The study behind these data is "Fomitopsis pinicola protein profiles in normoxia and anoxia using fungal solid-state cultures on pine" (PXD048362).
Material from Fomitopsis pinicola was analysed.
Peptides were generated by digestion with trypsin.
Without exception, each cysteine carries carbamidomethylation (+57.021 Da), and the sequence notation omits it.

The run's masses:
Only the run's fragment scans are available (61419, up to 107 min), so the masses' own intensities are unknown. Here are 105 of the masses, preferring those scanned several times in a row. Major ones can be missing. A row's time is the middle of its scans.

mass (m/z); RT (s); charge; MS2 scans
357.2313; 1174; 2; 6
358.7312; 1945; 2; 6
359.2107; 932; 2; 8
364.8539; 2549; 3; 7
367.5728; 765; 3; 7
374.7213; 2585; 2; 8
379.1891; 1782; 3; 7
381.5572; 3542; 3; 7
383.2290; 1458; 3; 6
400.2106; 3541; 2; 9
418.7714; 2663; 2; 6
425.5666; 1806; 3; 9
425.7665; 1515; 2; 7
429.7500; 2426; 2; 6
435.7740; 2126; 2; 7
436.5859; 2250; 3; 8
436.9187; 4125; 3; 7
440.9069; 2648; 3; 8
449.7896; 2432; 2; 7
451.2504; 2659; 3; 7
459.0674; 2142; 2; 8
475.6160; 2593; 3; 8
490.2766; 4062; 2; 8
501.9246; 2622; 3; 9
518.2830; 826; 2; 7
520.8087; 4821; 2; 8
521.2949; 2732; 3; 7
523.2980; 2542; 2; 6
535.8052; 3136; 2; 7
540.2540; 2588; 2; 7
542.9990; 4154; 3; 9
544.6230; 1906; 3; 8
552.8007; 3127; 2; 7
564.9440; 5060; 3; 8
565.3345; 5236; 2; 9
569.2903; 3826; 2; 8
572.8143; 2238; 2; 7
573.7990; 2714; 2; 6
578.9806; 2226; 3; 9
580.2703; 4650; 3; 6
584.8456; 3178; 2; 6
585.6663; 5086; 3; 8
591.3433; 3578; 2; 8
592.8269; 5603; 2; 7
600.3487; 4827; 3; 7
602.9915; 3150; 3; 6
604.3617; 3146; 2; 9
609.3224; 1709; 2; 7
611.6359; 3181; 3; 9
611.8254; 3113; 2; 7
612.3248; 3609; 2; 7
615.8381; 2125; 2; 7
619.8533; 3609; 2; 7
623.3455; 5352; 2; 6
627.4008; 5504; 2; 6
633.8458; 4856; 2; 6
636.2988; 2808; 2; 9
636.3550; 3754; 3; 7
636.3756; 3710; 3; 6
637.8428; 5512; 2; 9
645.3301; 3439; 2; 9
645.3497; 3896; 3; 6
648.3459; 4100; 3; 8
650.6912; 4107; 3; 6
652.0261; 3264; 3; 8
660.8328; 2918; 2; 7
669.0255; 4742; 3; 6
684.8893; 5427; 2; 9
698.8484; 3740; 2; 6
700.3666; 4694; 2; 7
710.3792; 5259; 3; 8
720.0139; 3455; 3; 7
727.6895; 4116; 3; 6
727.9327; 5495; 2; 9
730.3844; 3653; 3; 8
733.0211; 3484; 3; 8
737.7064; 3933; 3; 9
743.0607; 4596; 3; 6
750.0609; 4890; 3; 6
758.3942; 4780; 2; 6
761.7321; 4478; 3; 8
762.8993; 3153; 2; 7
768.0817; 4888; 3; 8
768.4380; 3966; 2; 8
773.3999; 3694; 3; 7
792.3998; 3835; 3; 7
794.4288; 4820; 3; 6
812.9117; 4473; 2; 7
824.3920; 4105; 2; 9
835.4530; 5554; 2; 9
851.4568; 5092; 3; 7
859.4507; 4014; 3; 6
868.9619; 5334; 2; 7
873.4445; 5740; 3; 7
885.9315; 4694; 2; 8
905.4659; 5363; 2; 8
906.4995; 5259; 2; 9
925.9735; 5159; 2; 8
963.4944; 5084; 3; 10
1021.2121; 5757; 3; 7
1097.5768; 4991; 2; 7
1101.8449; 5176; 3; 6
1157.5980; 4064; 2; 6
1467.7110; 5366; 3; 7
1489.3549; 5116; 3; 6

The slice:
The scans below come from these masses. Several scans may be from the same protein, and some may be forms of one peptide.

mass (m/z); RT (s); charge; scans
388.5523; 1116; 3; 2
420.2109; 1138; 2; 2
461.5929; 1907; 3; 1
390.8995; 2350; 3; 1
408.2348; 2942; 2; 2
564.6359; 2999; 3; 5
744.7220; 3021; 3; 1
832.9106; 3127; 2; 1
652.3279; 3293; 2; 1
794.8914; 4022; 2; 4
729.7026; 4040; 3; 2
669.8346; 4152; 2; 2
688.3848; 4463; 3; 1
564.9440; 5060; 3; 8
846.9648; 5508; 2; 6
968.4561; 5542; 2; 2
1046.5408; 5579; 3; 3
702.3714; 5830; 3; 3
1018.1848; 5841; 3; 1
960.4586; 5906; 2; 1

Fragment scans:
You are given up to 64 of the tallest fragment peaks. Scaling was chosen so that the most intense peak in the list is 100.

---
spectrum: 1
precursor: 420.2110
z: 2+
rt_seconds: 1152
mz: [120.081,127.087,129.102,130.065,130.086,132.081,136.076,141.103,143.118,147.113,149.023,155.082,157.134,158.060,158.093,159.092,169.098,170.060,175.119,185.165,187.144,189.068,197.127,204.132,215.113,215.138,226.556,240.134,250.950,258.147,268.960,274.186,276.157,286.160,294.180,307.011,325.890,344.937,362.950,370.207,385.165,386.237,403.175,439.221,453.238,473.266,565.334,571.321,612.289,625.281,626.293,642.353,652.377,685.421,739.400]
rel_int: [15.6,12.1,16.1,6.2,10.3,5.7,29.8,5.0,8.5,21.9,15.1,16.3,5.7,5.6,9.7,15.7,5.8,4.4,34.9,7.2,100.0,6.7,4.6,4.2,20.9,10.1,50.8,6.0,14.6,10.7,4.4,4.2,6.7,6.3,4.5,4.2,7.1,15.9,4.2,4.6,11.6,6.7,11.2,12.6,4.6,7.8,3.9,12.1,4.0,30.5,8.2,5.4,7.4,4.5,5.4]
Marked peaks:
129.102 y(1)-H2O
130.086 y(1)-NH3
136.076 immonium Y
147.113 y(1)
187.144 a(2)
197.127 b(2)-H2O
215.138 b(2)
258.147 y(2)-H2O
276.157 y(2)
439.221 y(3)
625.281 y(5)
Candidate sequences:
#1 TIADYEK, probability 30%

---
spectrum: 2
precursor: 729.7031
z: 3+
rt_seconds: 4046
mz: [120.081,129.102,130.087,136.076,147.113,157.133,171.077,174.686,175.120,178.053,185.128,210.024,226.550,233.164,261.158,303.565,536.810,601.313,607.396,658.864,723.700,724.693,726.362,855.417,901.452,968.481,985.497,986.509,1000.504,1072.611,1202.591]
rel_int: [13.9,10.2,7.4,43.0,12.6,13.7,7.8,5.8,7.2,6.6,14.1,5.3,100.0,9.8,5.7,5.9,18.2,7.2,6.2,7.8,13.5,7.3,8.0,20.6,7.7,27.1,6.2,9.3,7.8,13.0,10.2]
Marked peaks:
129.102 y(1)-H2O
130.087 y(1)-NH3
136.076 immonium Y
147.113 y(1)
601.313 b(12)-H2O++
723.700 precursor-H2O+++
726.362 y(6)
855.417 y(7)
901.452 y(16)++
968.481 y(8)
985.497 b(10)
986.509 y(18)++
1202.591 y(10)
Candidate sequences:
#1 QSGIGRELGSYALEEYTSVK, probability 90%

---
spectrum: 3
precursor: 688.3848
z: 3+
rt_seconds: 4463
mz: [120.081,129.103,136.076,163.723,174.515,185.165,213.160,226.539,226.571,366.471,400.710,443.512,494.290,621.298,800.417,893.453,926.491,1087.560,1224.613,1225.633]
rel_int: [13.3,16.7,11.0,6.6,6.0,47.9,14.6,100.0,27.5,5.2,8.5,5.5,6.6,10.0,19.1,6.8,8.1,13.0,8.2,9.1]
Marked peaks:
129.103 y(1)-H2O
185.165 a(2)
213.160 b(2)
400.710 y(7)++
800.417 y(7)
1087.560 y(10)
1224.613 y(11)
Candidate sequences:
#1 VIESLIALHSSIPDELQAK, probability 60%

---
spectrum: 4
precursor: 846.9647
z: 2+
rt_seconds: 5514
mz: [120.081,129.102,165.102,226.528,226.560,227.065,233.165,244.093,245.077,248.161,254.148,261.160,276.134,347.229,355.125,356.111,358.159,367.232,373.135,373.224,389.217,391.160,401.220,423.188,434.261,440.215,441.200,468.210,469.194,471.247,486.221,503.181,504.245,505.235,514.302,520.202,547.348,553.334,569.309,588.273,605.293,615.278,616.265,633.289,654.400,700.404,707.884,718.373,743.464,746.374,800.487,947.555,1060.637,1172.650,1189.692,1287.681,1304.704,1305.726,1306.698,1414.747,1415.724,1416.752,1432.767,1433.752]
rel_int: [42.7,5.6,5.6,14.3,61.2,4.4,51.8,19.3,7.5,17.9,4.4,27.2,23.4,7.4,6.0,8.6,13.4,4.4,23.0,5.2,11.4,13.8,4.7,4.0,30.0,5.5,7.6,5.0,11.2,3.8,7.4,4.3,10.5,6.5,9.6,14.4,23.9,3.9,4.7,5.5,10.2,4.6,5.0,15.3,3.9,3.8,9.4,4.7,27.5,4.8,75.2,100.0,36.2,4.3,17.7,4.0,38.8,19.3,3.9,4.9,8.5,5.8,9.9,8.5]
Marked peaks:
120.081 immonium F
129.102 y(1)-H2O
227.065 int. DE-H2O
233.165 a(2)
244.093 int. QD
245.077 int. DE
248.161 y(2)
254.148 int. GPV
261.160 b(2)
276.134 int. FQ
347.229 y(3)
355.125 int. QDE-H2O
358.159 int. DEI
367.232 int. GPVL
373.135 int. QDE
389.217 b(3)
391.160 int. FQD
401.220 int. FGPV
434.261 y(4)
486.221 int. QDEI
504.245 b(4)
520.202 int. FQDE
547.348 y(5)
605.293 a(5)
615.278 b(5)-H2O
616.265 b(5)-NH3
633.289 b(5)
707.884 y(13)-H2O++
718.373 a(6)
743.464 y(7)
746.374 b(6)
800.487 y(8)
947.555 y(9)
1060.637 y(10)
1172.650 y(11)-NH3
1189.692 y(11)
1287.681 y(12)-NH3
1304.704 y(12)
1414.747 y(13)-H2O
1415.724 y(13)-NH3
1432.767 y(13)
Candidate sequences:
#1 IFQDEIFGPVLSVTK, probability 99%

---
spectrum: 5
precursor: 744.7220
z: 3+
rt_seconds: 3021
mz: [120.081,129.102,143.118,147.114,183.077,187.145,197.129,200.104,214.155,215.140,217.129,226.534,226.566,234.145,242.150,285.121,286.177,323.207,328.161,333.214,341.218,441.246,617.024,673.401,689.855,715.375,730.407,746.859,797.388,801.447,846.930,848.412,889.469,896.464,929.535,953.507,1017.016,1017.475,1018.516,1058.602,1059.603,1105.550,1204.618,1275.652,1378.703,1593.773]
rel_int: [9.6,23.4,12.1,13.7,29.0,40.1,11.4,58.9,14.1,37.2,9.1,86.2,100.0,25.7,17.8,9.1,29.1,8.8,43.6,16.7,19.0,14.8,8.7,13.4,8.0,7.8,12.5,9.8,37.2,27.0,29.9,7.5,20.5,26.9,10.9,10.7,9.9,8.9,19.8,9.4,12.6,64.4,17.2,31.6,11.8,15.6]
Marked peaks:
120.081 immonium F
129.102 y(1)-H2O
147.114 y(1)
183.077 b(2)-NH3
200.104 b(2)
234.145 y(2)
328.161 b(3)
333.214 y(3)
341.218 int. QLV
441.246 b(4)
730.407 y(8)
746.859 y(15)++
797.388 y(16)++
801.447 y(9)
846.930 y(17)++
896.464 y(18)++
929.535 y(10)
1017.016 y(20)++
1058.602 y(11)
1593.773 y(16)
Candidate sequences:
#1 AQQLVVTDGFDEKASGGPVVSK, probability 99%
Probably mixed in: TIAVSESESGIQIR [z=2] - b(2) 215.140, b(3) 286.177, y(6) 673.401, y(8) 889.469, y(9) 1018.516, y(10) 1105.550, y(11) 1204.618, y(12) 1275.652

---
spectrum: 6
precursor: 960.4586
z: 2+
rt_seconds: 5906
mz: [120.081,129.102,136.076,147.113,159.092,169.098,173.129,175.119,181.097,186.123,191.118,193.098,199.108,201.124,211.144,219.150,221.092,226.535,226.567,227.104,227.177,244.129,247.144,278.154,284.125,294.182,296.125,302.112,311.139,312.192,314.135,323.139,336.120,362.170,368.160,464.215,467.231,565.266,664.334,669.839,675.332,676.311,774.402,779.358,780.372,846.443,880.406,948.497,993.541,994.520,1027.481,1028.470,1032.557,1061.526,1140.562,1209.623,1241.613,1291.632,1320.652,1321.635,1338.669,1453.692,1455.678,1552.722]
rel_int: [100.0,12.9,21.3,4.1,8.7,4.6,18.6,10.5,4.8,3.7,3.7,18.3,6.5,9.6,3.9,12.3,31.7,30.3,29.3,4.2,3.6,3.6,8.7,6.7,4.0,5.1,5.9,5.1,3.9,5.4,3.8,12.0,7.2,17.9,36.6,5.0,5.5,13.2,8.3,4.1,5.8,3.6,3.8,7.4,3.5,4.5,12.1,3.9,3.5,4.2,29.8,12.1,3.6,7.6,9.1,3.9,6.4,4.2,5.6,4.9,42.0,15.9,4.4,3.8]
Marked peaks:
120.081 immonium F
129.102 y(1)-H2O
136.076 immonium Y
147.113 y(1)
173.129 int. VT-CO
181.097 int. PT-H2O
193.098 a(2)
199.108 int. PT
201.124 int. VT
219.150 int. FV-CO
221.092 b(2)
247.144 int. FV
278.154 y(2)
294.182 int. PTI-H2O
296.125 int. DPT-H2O
311.139 int. YF
312.192 int. PTI
314.135 int. DPT
362.170 int. FVD
368.160 b(3)
464.215 y(4)
467.231 b(4)
565.266 y(5)
664.334 y(6)
669.839 y(12)++
675.332 int. PTIFTD
779.358 y(7)
880.406 y(8)
1027.481 y(9)
1140.562 y(10)
1241.613 y(11)
1320.652 y(12)-H2O
1321.635 y(12)-NH3
1338.669 y(12)
1453.692 y(13)
Candidate sequences:
#1 GYFVDPTIFTDVTADMK, probability 99%

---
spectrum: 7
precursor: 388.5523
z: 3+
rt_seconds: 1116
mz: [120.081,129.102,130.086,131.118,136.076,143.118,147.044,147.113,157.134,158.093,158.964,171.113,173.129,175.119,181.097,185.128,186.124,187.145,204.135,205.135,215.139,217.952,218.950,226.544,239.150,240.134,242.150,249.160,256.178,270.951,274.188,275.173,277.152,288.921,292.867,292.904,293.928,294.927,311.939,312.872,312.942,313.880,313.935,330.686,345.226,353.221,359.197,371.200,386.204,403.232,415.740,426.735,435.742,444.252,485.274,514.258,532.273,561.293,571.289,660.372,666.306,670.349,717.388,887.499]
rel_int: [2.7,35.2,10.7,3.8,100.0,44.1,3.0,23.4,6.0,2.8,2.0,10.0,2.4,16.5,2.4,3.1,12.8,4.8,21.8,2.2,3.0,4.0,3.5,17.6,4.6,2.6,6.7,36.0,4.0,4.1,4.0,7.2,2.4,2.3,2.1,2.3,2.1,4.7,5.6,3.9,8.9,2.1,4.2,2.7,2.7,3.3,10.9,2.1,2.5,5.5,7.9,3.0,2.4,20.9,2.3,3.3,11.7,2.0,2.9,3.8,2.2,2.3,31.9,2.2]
Marked peaks:
129.102 y(1)-H2O
130.086 y(1)-NH3
136.076 immonium Y
143.118 int. IG-CO
147.113 y(1)
171.113 int. IG
186.124 int. GK
249.160 a(2)
275.173 y(3)
277.152 b(2)
330.686 y(6)++
359.197 y(7)++
386.204 y(4)-NH3
403.232 y(4)
415.740 y(8)++
435.742 y(9)-NH3++
444.252 y(9)++
514.258 y(5)-H2O
532.273 y(5)
660.372 y(6)
717.388 y(7)
887.499 y(9)
Candidate sequences:
#1 YIGLGKEQGAK, probability 98%

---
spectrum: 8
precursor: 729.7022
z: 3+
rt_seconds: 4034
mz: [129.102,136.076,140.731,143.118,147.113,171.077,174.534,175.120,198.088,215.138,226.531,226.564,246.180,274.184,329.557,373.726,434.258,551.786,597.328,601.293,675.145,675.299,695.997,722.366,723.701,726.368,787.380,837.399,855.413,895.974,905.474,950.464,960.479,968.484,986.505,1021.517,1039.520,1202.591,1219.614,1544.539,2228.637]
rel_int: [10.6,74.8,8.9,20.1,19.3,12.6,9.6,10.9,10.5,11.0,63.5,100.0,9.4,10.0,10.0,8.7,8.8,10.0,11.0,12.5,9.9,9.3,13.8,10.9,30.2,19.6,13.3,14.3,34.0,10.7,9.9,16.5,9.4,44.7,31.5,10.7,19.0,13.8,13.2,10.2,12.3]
Same precursor as scan 2 and at about the same time. Shared peaks include that scan's y(1), y(6), y(7), y(8), y(10) and y(18)++.
Marked peaks:
129.102 y(1)-H2O
136.076 immonium Y
147.113 y(1)
198.088 b(2)-H2O
246.180 y(2)
434.258 y(4)
597.328 y(5)
601.293 b(12)-H2O++
722.366 b(14)-H2O++
723.701 precursor-H2O+++
726.368 y(6)
787.380 b(15)-NH3++
837.399 y(7)-H2O
855.413 y(7)
950.464 y(8)-H2O
968.484 y(8)
986.505 y(18)++
1021.517 y(9)-H2O
1039.520 y(9)
1202.591 y(10)
1219.614 b(12)
Candidate sequences:
#1 QSGIGRELGSYALEEYTSVK, probability 99%

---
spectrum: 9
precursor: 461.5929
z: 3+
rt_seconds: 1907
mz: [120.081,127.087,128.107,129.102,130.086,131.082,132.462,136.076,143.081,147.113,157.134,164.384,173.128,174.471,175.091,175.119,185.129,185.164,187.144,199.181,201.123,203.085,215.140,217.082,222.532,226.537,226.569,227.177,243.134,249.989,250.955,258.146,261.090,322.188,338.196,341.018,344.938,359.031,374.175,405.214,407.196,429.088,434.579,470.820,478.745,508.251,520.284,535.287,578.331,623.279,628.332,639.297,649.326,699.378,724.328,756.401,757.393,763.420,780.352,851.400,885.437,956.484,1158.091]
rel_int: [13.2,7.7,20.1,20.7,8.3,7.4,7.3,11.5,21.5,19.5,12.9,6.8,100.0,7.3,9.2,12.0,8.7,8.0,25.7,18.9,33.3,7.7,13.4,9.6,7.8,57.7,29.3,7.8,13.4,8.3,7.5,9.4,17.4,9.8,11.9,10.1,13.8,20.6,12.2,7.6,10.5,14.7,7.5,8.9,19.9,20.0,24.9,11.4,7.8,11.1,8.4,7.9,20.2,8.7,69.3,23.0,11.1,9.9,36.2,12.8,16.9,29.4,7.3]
Marked peaks:
129.102 y(1)-H2O
130.086 y(1)-NH3
147.113 y(1)
173.128 a(2)
201.123 b(2)
258.146 int. GSL
478.745 y(10)++
535.287 y(11)++
699.378 y(7)
756.401 y(8)
885.437 y(9)
956.484 y(10)
Candidate sequences:
#1 VTLLAEGAHGSLSK, probability 99%

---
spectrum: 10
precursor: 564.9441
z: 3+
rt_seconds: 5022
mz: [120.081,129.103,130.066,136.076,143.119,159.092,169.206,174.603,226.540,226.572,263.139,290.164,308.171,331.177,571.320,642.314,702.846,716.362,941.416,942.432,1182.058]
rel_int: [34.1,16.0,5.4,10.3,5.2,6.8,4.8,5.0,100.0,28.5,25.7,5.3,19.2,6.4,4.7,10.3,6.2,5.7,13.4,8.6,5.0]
Marked peaks:
120.081 immonium F
143.119 a(2)
159.092 immonium W
263.139 y(2)
290.164 b(3)-H2O
308.171 b(3)
642.314 b(11)++
941.416 b(8)
Candidate sequences:
#1 AVHWNFGEKVDFPF, probability 90%

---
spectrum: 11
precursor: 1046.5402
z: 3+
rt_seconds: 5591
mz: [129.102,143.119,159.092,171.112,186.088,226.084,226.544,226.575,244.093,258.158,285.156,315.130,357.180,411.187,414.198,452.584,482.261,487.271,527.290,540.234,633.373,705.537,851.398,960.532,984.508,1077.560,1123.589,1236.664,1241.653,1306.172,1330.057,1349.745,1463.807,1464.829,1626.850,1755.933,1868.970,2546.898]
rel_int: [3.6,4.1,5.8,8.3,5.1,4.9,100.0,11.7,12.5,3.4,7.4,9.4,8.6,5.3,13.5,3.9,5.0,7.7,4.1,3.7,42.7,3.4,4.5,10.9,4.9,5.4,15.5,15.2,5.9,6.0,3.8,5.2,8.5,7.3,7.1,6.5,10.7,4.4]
Marked peaks:
129.102 y(1)-H2O
143.119 a(2)
159.092 immonium W
171.112 b(2)
186.088 int. AN
226.084 int. NE-H2O
244.093 int. NE
285.156 b(3)
315.130 int. ANE
357.180 int. NEL
414.198 b(4)
487.271 int. PFGGK
527.290 b(5)
633.373 y(6)
960.532 y(9)
984.508 b(10)
1077.560 y(18)++
1123.589 y(10)
1236.664 y(11)
1241.653 y(22)++
1306.172 y(23)++
1349.745 y(12)
1463.807 y(13)
1626.850 y(14)
1868.970 y(16)
Candidate sequences:
#1 VANELEAGTVWVNQYNILYNNVPFGGKK, probability 99%

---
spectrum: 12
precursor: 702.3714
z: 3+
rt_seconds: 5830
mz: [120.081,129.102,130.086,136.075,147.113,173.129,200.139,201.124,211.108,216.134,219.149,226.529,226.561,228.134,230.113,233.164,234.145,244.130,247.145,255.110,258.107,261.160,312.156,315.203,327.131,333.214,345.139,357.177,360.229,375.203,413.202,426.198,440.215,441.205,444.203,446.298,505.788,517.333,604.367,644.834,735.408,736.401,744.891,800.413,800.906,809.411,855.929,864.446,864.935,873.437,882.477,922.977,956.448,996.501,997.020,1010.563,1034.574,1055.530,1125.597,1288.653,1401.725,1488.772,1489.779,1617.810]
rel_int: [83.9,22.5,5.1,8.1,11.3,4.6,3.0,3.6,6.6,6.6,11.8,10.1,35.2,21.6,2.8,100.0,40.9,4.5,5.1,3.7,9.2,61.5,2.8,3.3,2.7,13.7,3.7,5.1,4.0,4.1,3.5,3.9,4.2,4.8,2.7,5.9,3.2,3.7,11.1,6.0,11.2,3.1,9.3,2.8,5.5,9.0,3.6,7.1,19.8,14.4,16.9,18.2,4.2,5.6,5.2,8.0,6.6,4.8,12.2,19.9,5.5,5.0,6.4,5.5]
Marked peaks:
120.081 immonium F
129.102 y(1)-H2O
130.086 y(1)-NH3
136.075 immonium Y
147.113 y(1)
173.129 int. SI-CO
200.139 int. VQ-CO
201.124 int. SI
216.134 y(2)-H2O
219.149 int. FV-CO
228.134 int. VQ
230.113 int. QE-CO
233.164 a(2)
234.145 y(2)
244.130 int. DK
247.145 int. FV
258.107 int. QE
261.160 b(2)
315.203 y(3)-H2O
327.131 int. QES-H2O
333.214 y(3)
345.139 int. QES
357.177 int. VQE
360.229 b(3)
375.203 int. FVQ
446.298 y(4)
505.788 y(9)++
517.333 y(5)
604.367 y(6)
644.834 y(11)++
735.408 y(7)
744.891 y(13)++
800.413 b(7)-NH3
800.906 y(14)-NH3++
809.411 y(14)++
864.446 y(15)-H2O++
864.935 y(15)-NH3++
873.437 y(15)++
882.477 y(8)
922.977 y(16)++
996.501 y(17)++
1010.563 y(9)
1125.597 y(10)
1288.653 y(11)
1401.725 y(12)
1488.772 y(13)
1489.779 y(13) isotope
1617.810 y(14)
Candidate sequences:
#1 LFVQESIYDKFMSALVSK, probability 99%

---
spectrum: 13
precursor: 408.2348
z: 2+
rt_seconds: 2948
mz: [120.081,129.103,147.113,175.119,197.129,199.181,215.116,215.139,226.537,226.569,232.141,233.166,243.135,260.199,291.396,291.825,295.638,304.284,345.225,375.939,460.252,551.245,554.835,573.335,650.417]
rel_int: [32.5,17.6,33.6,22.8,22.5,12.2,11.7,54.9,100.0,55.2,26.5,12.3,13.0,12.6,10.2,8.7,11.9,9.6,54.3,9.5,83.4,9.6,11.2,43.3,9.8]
Marked peaks:
175.119 y(1)
215.116 y(2)-NH3
215.139 a(2)
232.141 y(2)
243.135 b(2)
345.225 y(3)
460.252 y(4)
573.335 y(5)
Candidate sequences:
#1 ELIDLGR, probability 98%

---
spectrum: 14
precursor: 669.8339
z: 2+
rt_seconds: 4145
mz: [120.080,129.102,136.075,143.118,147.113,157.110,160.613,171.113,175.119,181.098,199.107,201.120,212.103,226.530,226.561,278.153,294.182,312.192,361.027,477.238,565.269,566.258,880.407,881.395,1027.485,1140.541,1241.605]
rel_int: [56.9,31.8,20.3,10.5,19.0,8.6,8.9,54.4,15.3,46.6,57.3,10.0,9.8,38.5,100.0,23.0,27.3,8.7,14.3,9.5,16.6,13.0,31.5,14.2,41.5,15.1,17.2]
Against scan 6, this peptide measures about 581.25 Da lighter. Recurring here: that scan's y(1), y(2), y(5), y(8), y(9) and y(11).
Marked peaks:
120.080 immonium F
129.102 y(1)-H2O
147.113 y(1)
171.113 a(2)
181.098 b(2)-H2O
199.107 b(2)
278.153 y(2)
294.182 b(3)-H2O
312.192 b(3)
565.269 y(5)
880.407 y(8)
1027.485 y(9)
1241.605 y(11)
Candidate sequences:
#1 PTIFTDVTADMK, probability 99%

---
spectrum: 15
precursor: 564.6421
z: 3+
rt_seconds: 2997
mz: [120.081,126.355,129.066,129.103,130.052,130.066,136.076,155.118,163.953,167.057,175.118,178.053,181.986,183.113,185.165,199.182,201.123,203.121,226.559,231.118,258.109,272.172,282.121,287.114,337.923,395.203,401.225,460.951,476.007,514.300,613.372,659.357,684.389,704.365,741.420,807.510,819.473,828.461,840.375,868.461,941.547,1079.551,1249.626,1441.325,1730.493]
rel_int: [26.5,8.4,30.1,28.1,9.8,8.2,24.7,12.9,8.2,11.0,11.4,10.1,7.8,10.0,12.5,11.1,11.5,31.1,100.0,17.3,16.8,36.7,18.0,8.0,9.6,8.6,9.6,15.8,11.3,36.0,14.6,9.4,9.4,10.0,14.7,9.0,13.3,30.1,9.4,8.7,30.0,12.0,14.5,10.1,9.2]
Marked peaks:
129.066 b(2)
175.118 y(1)
258.109 b(3)
272.172 y(2)
282.121 int. GSH
395.203 int. GSHI
514.300 y(4)
613.372 y(5)
741.420 y(7)
828.461 y(8)
941.547 y(9)
1079.551 b(12)
Candidate sequences:
#1 GAEVGSHILSGAVIEPR, probability 99%

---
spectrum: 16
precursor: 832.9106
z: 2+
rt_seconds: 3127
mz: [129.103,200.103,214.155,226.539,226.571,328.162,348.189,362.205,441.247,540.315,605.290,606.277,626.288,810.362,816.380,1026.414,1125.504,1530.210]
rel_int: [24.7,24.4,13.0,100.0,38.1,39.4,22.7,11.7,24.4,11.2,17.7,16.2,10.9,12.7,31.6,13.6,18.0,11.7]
Compared with scan 5, the neutral mass is about 567.34 Da lighter. The peaks in common include that scan's b(2), b(3) and b(4). Shifted by that mass: that scan's y(10) to 362.205 (y(4) here).
Marked peaks:
200.103 b(2)
328.162 b(3)
362.205 y(4)
441.247 b(4)
540.315 b(5)
606.277 y(6)
810.362 y(8)
1125.504 y(11)
Candidate sequences:
#1 AQQLVVTDGFDEKASG, probability 90%

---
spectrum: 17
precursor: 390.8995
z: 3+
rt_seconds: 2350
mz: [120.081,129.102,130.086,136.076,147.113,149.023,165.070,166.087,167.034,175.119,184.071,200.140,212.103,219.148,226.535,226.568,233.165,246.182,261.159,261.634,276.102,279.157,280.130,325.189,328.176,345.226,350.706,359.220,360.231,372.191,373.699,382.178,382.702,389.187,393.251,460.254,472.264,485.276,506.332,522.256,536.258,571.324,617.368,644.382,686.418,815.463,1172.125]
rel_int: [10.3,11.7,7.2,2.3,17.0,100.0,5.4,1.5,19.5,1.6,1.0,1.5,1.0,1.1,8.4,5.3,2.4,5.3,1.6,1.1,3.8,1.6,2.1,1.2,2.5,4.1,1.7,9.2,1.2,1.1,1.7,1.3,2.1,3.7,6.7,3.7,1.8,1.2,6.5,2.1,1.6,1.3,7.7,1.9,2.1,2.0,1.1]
Relative to scan 13, this peptide measures about 355.22 Da heavier. The peaks in common include scan 13's y(1), y(3) and y(4).
Marked peaks:
175.119 y(1)
200.140 a(2)
345.226 y(3)
460.254 y(4)
485.276 b(4)
686.418 y(6)
815.463 y(7)
Candidate sequences:
#1 INKELIDLGR, probability 90%

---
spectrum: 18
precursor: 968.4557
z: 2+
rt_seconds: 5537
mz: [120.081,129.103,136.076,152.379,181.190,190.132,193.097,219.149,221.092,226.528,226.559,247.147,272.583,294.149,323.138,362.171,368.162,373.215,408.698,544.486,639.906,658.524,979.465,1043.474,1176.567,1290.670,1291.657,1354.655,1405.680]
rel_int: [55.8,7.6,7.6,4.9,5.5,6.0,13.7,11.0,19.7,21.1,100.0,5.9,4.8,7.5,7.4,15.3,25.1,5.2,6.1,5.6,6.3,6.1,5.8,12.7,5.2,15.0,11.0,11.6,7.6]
Compared with scan 6, this peptide measures about 15.99 Da heavier. Recurring here: scan 6's b(2) and b(3). Shifted by that mass: scan 6's y(2) to 294.149, y(9) to 1043.474, y(12) to 1354.655.
Marked peaks:
120.081 immonium F
129.103 y(1)-H2O
136.076 immonium Y
193.097 a(2)
221.092 b(2)
294.149 y(2)
362.171 int. FVD
368.162 b(3)
1043.474 y(9)
1354.655 y(12)
1405.680 y(13)-CH4SO
Candidate sequences:
#1 GYFVDPTIFTDVTADM(+15.99)K, probability 90%

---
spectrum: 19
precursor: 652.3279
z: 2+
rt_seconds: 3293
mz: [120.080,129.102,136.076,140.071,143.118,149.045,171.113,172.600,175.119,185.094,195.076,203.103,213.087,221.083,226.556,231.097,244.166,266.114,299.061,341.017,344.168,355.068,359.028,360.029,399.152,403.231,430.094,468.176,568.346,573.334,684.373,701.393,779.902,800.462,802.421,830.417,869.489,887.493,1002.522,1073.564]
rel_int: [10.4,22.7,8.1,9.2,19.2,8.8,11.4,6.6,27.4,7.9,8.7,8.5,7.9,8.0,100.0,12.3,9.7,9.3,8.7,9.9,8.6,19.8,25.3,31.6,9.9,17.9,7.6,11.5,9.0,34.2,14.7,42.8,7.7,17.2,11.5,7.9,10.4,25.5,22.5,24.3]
Marked peaks:
143.118 int. GL-CO
171.113 int. GL
175.119 y(1)
203.103 a(2)
213.087 b(2)-H2O
231.097 b(2)
399.152 b(4)-H2O
403.231 y(3)
573.334 y(5)
684.373 y(6)-NH3
701.393 y(6)
800.462 y(7)
869.489 y(8)-H2O
887.493 y(8)
1002.522 y(9)
1073.564 y(10)
Candidate sequences:
#1 ETADSVQGLLDR, probability 99%

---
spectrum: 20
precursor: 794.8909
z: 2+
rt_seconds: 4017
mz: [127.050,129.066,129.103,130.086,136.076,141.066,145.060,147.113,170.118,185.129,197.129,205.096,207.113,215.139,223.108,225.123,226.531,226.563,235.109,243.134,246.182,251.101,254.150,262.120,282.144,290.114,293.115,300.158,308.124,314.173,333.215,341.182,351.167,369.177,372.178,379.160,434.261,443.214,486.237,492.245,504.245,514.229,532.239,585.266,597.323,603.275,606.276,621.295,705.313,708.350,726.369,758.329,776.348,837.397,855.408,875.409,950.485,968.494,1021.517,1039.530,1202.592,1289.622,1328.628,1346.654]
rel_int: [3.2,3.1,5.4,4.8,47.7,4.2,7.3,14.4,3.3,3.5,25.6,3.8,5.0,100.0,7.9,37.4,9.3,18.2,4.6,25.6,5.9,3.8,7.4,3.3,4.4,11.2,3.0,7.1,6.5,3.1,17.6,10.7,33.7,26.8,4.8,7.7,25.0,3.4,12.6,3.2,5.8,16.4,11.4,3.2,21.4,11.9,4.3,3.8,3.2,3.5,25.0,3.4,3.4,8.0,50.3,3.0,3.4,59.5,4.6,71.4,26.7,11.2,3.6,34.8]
Against scan 8, this peptide measures about 598.32 Da lighter. Shared peaks include scan 8's y(2), y(4), y(5), y(6), y(7), y(8), y(9) and y(10). Moved by the same mass: scan 8's b(12) to 621.295 (b(6) here).
Marked peaks:
127.050 int. GS-H2O
129.103 y(1)-H2O
130.086 y(1)-NH3
136.076 immonium Y
145.060 int. GS
147.113 y(1)
185.129 int. AL
207.113 int. YA-CO
215.139 a(2)
223.108 int. SY-CO
225.123 b(2)-H2O
235.109 int. YA
243.134 b(2)
246.182 y(2)
251.101 int. SY
282.144 b(3)-H2O
290.114 int. GSY-H2O
293.115 int. EY
300.158 b(3)
308.124 int. GSY
314.173 int. ALE
333.215 y(3)
369.177 b(4)-H2O
372.178 int. LEE
379.160 int. GSYA
434.261 y(4)
443.214 int. ALEE
532.239 b(5)-H2O
597.323 y(5)
603.275 b(6)-H2O
621.295 b(6)
708.350 y(6)-H2O
726.369 y(6)
837.397 y(7)-H2O
855.408 y(7)
950.485 y(8)-H2O
968.494 y(8)
1021.517 y(9)-H2O
1039.530 y(9)
1202.592 y(10)
1289.622 y(11)
1328.628 y(12)-H2O
1346.654 y(12)
Candidate sequences:
#1 ELGSYALEEYTSVK, probability 99%

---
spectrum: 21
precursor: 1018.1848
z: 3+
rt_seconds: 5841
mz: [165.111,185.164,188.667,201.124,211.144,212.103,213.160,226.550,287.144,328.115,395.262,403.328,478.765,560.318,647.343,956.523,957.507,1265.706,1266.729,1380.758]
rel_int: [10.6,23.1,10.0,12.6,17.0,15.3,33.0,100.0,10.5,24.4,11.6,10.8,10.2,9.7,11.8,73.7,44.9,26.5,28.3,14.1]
Marked peaks:
185.164 a(2)
201.124 int. LS
211.144 int. PL
212.103 int. PN
213.160 b(2)
328.115 int. PDD
395.262 b(4)-H2O
478.765 y(8)++
560.318 y(4)
956.523 y(8)
1265.706 y(11)
1380.758 y(12)
Candidate sequences:
#1 VLLSICSM(+15.99)LTDPNPDDPLVPDIAHLYK, probability 60%

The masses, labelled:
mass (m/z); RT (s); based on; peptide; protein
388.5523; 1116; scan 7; YIGLGKEQGAK; Aldehyde dehydrogenase domain-containing protein (S8DXK2)
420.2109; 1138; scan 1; TIADYEK (only a guess); Carboxymuconolactone decarboxylase-like domain-containing protein (S8G644), if the peptide is right
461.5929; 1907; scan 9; VTLLAEGAHGSLSK; Electron transfer flavoprotein-ubiquinone oxidoreductase (S8DRY2)
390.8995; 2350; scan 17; INKELIDLGR; E2 ubiquitin-conjugating enzyme (A0A165Q974)
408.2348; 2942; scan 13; ELIDLGR; E2 ubiquitin-conjugating enzyme (A0A165Q974)
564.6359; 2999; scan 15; GAEVGSHILSGAVIEPR; Electron transfer flavoprotein-ubiquinone oxidoreductase (S8DRY2)
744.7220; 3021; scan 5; AQQLVVTDGFDEKASGGPVVSK; Aldehyde dehydrogenase domain-containing protein (S8DXK2)
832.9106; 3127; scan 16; AQQLVVTDGFDEKASG; Aldehyde dehydrogenase domain-containing protein (S8DXK2)
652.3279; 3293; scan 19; ETADSVQGLLDR; Carboxymuconolactone decarboxylase-like domain-containing protein (S8G644)
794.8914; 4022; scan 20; ELGSYALEEYTSVK; Aldehyde dehydrogenase domain-containing protein (S8DXK2)
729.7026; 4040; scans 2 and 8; QSGIGRELGSYALEEYTSVK; Aldehyde dehydrogenase domain-containing protein (S8DXK2)
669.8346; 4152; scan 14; PTIFTDVTADMK; Aldehyde dehydrogenase domain-containing protein (S8DXK2)
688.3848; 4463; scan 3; VIESLIALHSSIPDELQAK (uncertain); Carboxymuconolactone decarboxylase-like domain-containing protein (S8G644), if the peptide is right
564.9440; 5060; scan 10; AVHWNFGEKVDFPF; Aldehyde dehydrogenase domain-containing protein (S8DXK2)
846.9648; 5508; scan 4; IFQDEIFGPVLSVTK; Aldehyde dehydrogenase domain-containing protein (S8DXK2)
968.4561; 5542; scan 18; GYFVDPTIFTDVTADM(+15.99)K; Aldehyde dehydrogenase domain-containing protein (S8DXK2)
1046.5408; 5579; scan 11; VANELEAGTVWVNQYNILYNNVPFGGKK; Aldehyde dehydrogenase domain-containing protein (S8DXK2)
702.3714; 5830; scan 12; LFVQESIYDKFMSALVSK; Aldehyde dehydrogenase domain-containing protein (S8DXK2)
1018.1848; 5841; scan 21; VLLSICSM(+15.99)LTDPNPDDPLVPDIAHLYK (uncertain); E2 ubiquitin-conjugating enzyme (A0A165Q974), if the peptide is right
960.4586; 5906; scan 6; GYFVDPTIFTDVTADMK; Aldehyde dehydrogenase domain-containing protein (S8DXK2)

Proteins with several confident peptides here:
- Scans 2, 4, 5, 6, 7, 8, 10, 11, 12, 14, 16, 18 and 20: 11 peptides of Aldehyde dehydrogenase domain-containing protein (FOMPIDRAFT_1168103, S8DXK2, Fomitopsis schrenkii). These scans cover residues 310-349, 358-368, 380-411 and 444-505 of its 505 residues.
- Scans 9 and 15: 2 peptides of Electron transfer flavoprotein-ubiquinone oxidoreductase (FOMPIDRAFT_136473, S8DRY2, Fomitopsis schrenkii). These scans cover residues 78-94 and 213-226 of its 606 residues.
- Scans 13 and 17: 2 peptides of E2 ubiquitin-conjugating enzyme (DAEQUDRAFT_727066, A0A165Q974, Daedalea quercina). These scans cover residues 6-15 of its 147 residues. Scan 21 may belong here too.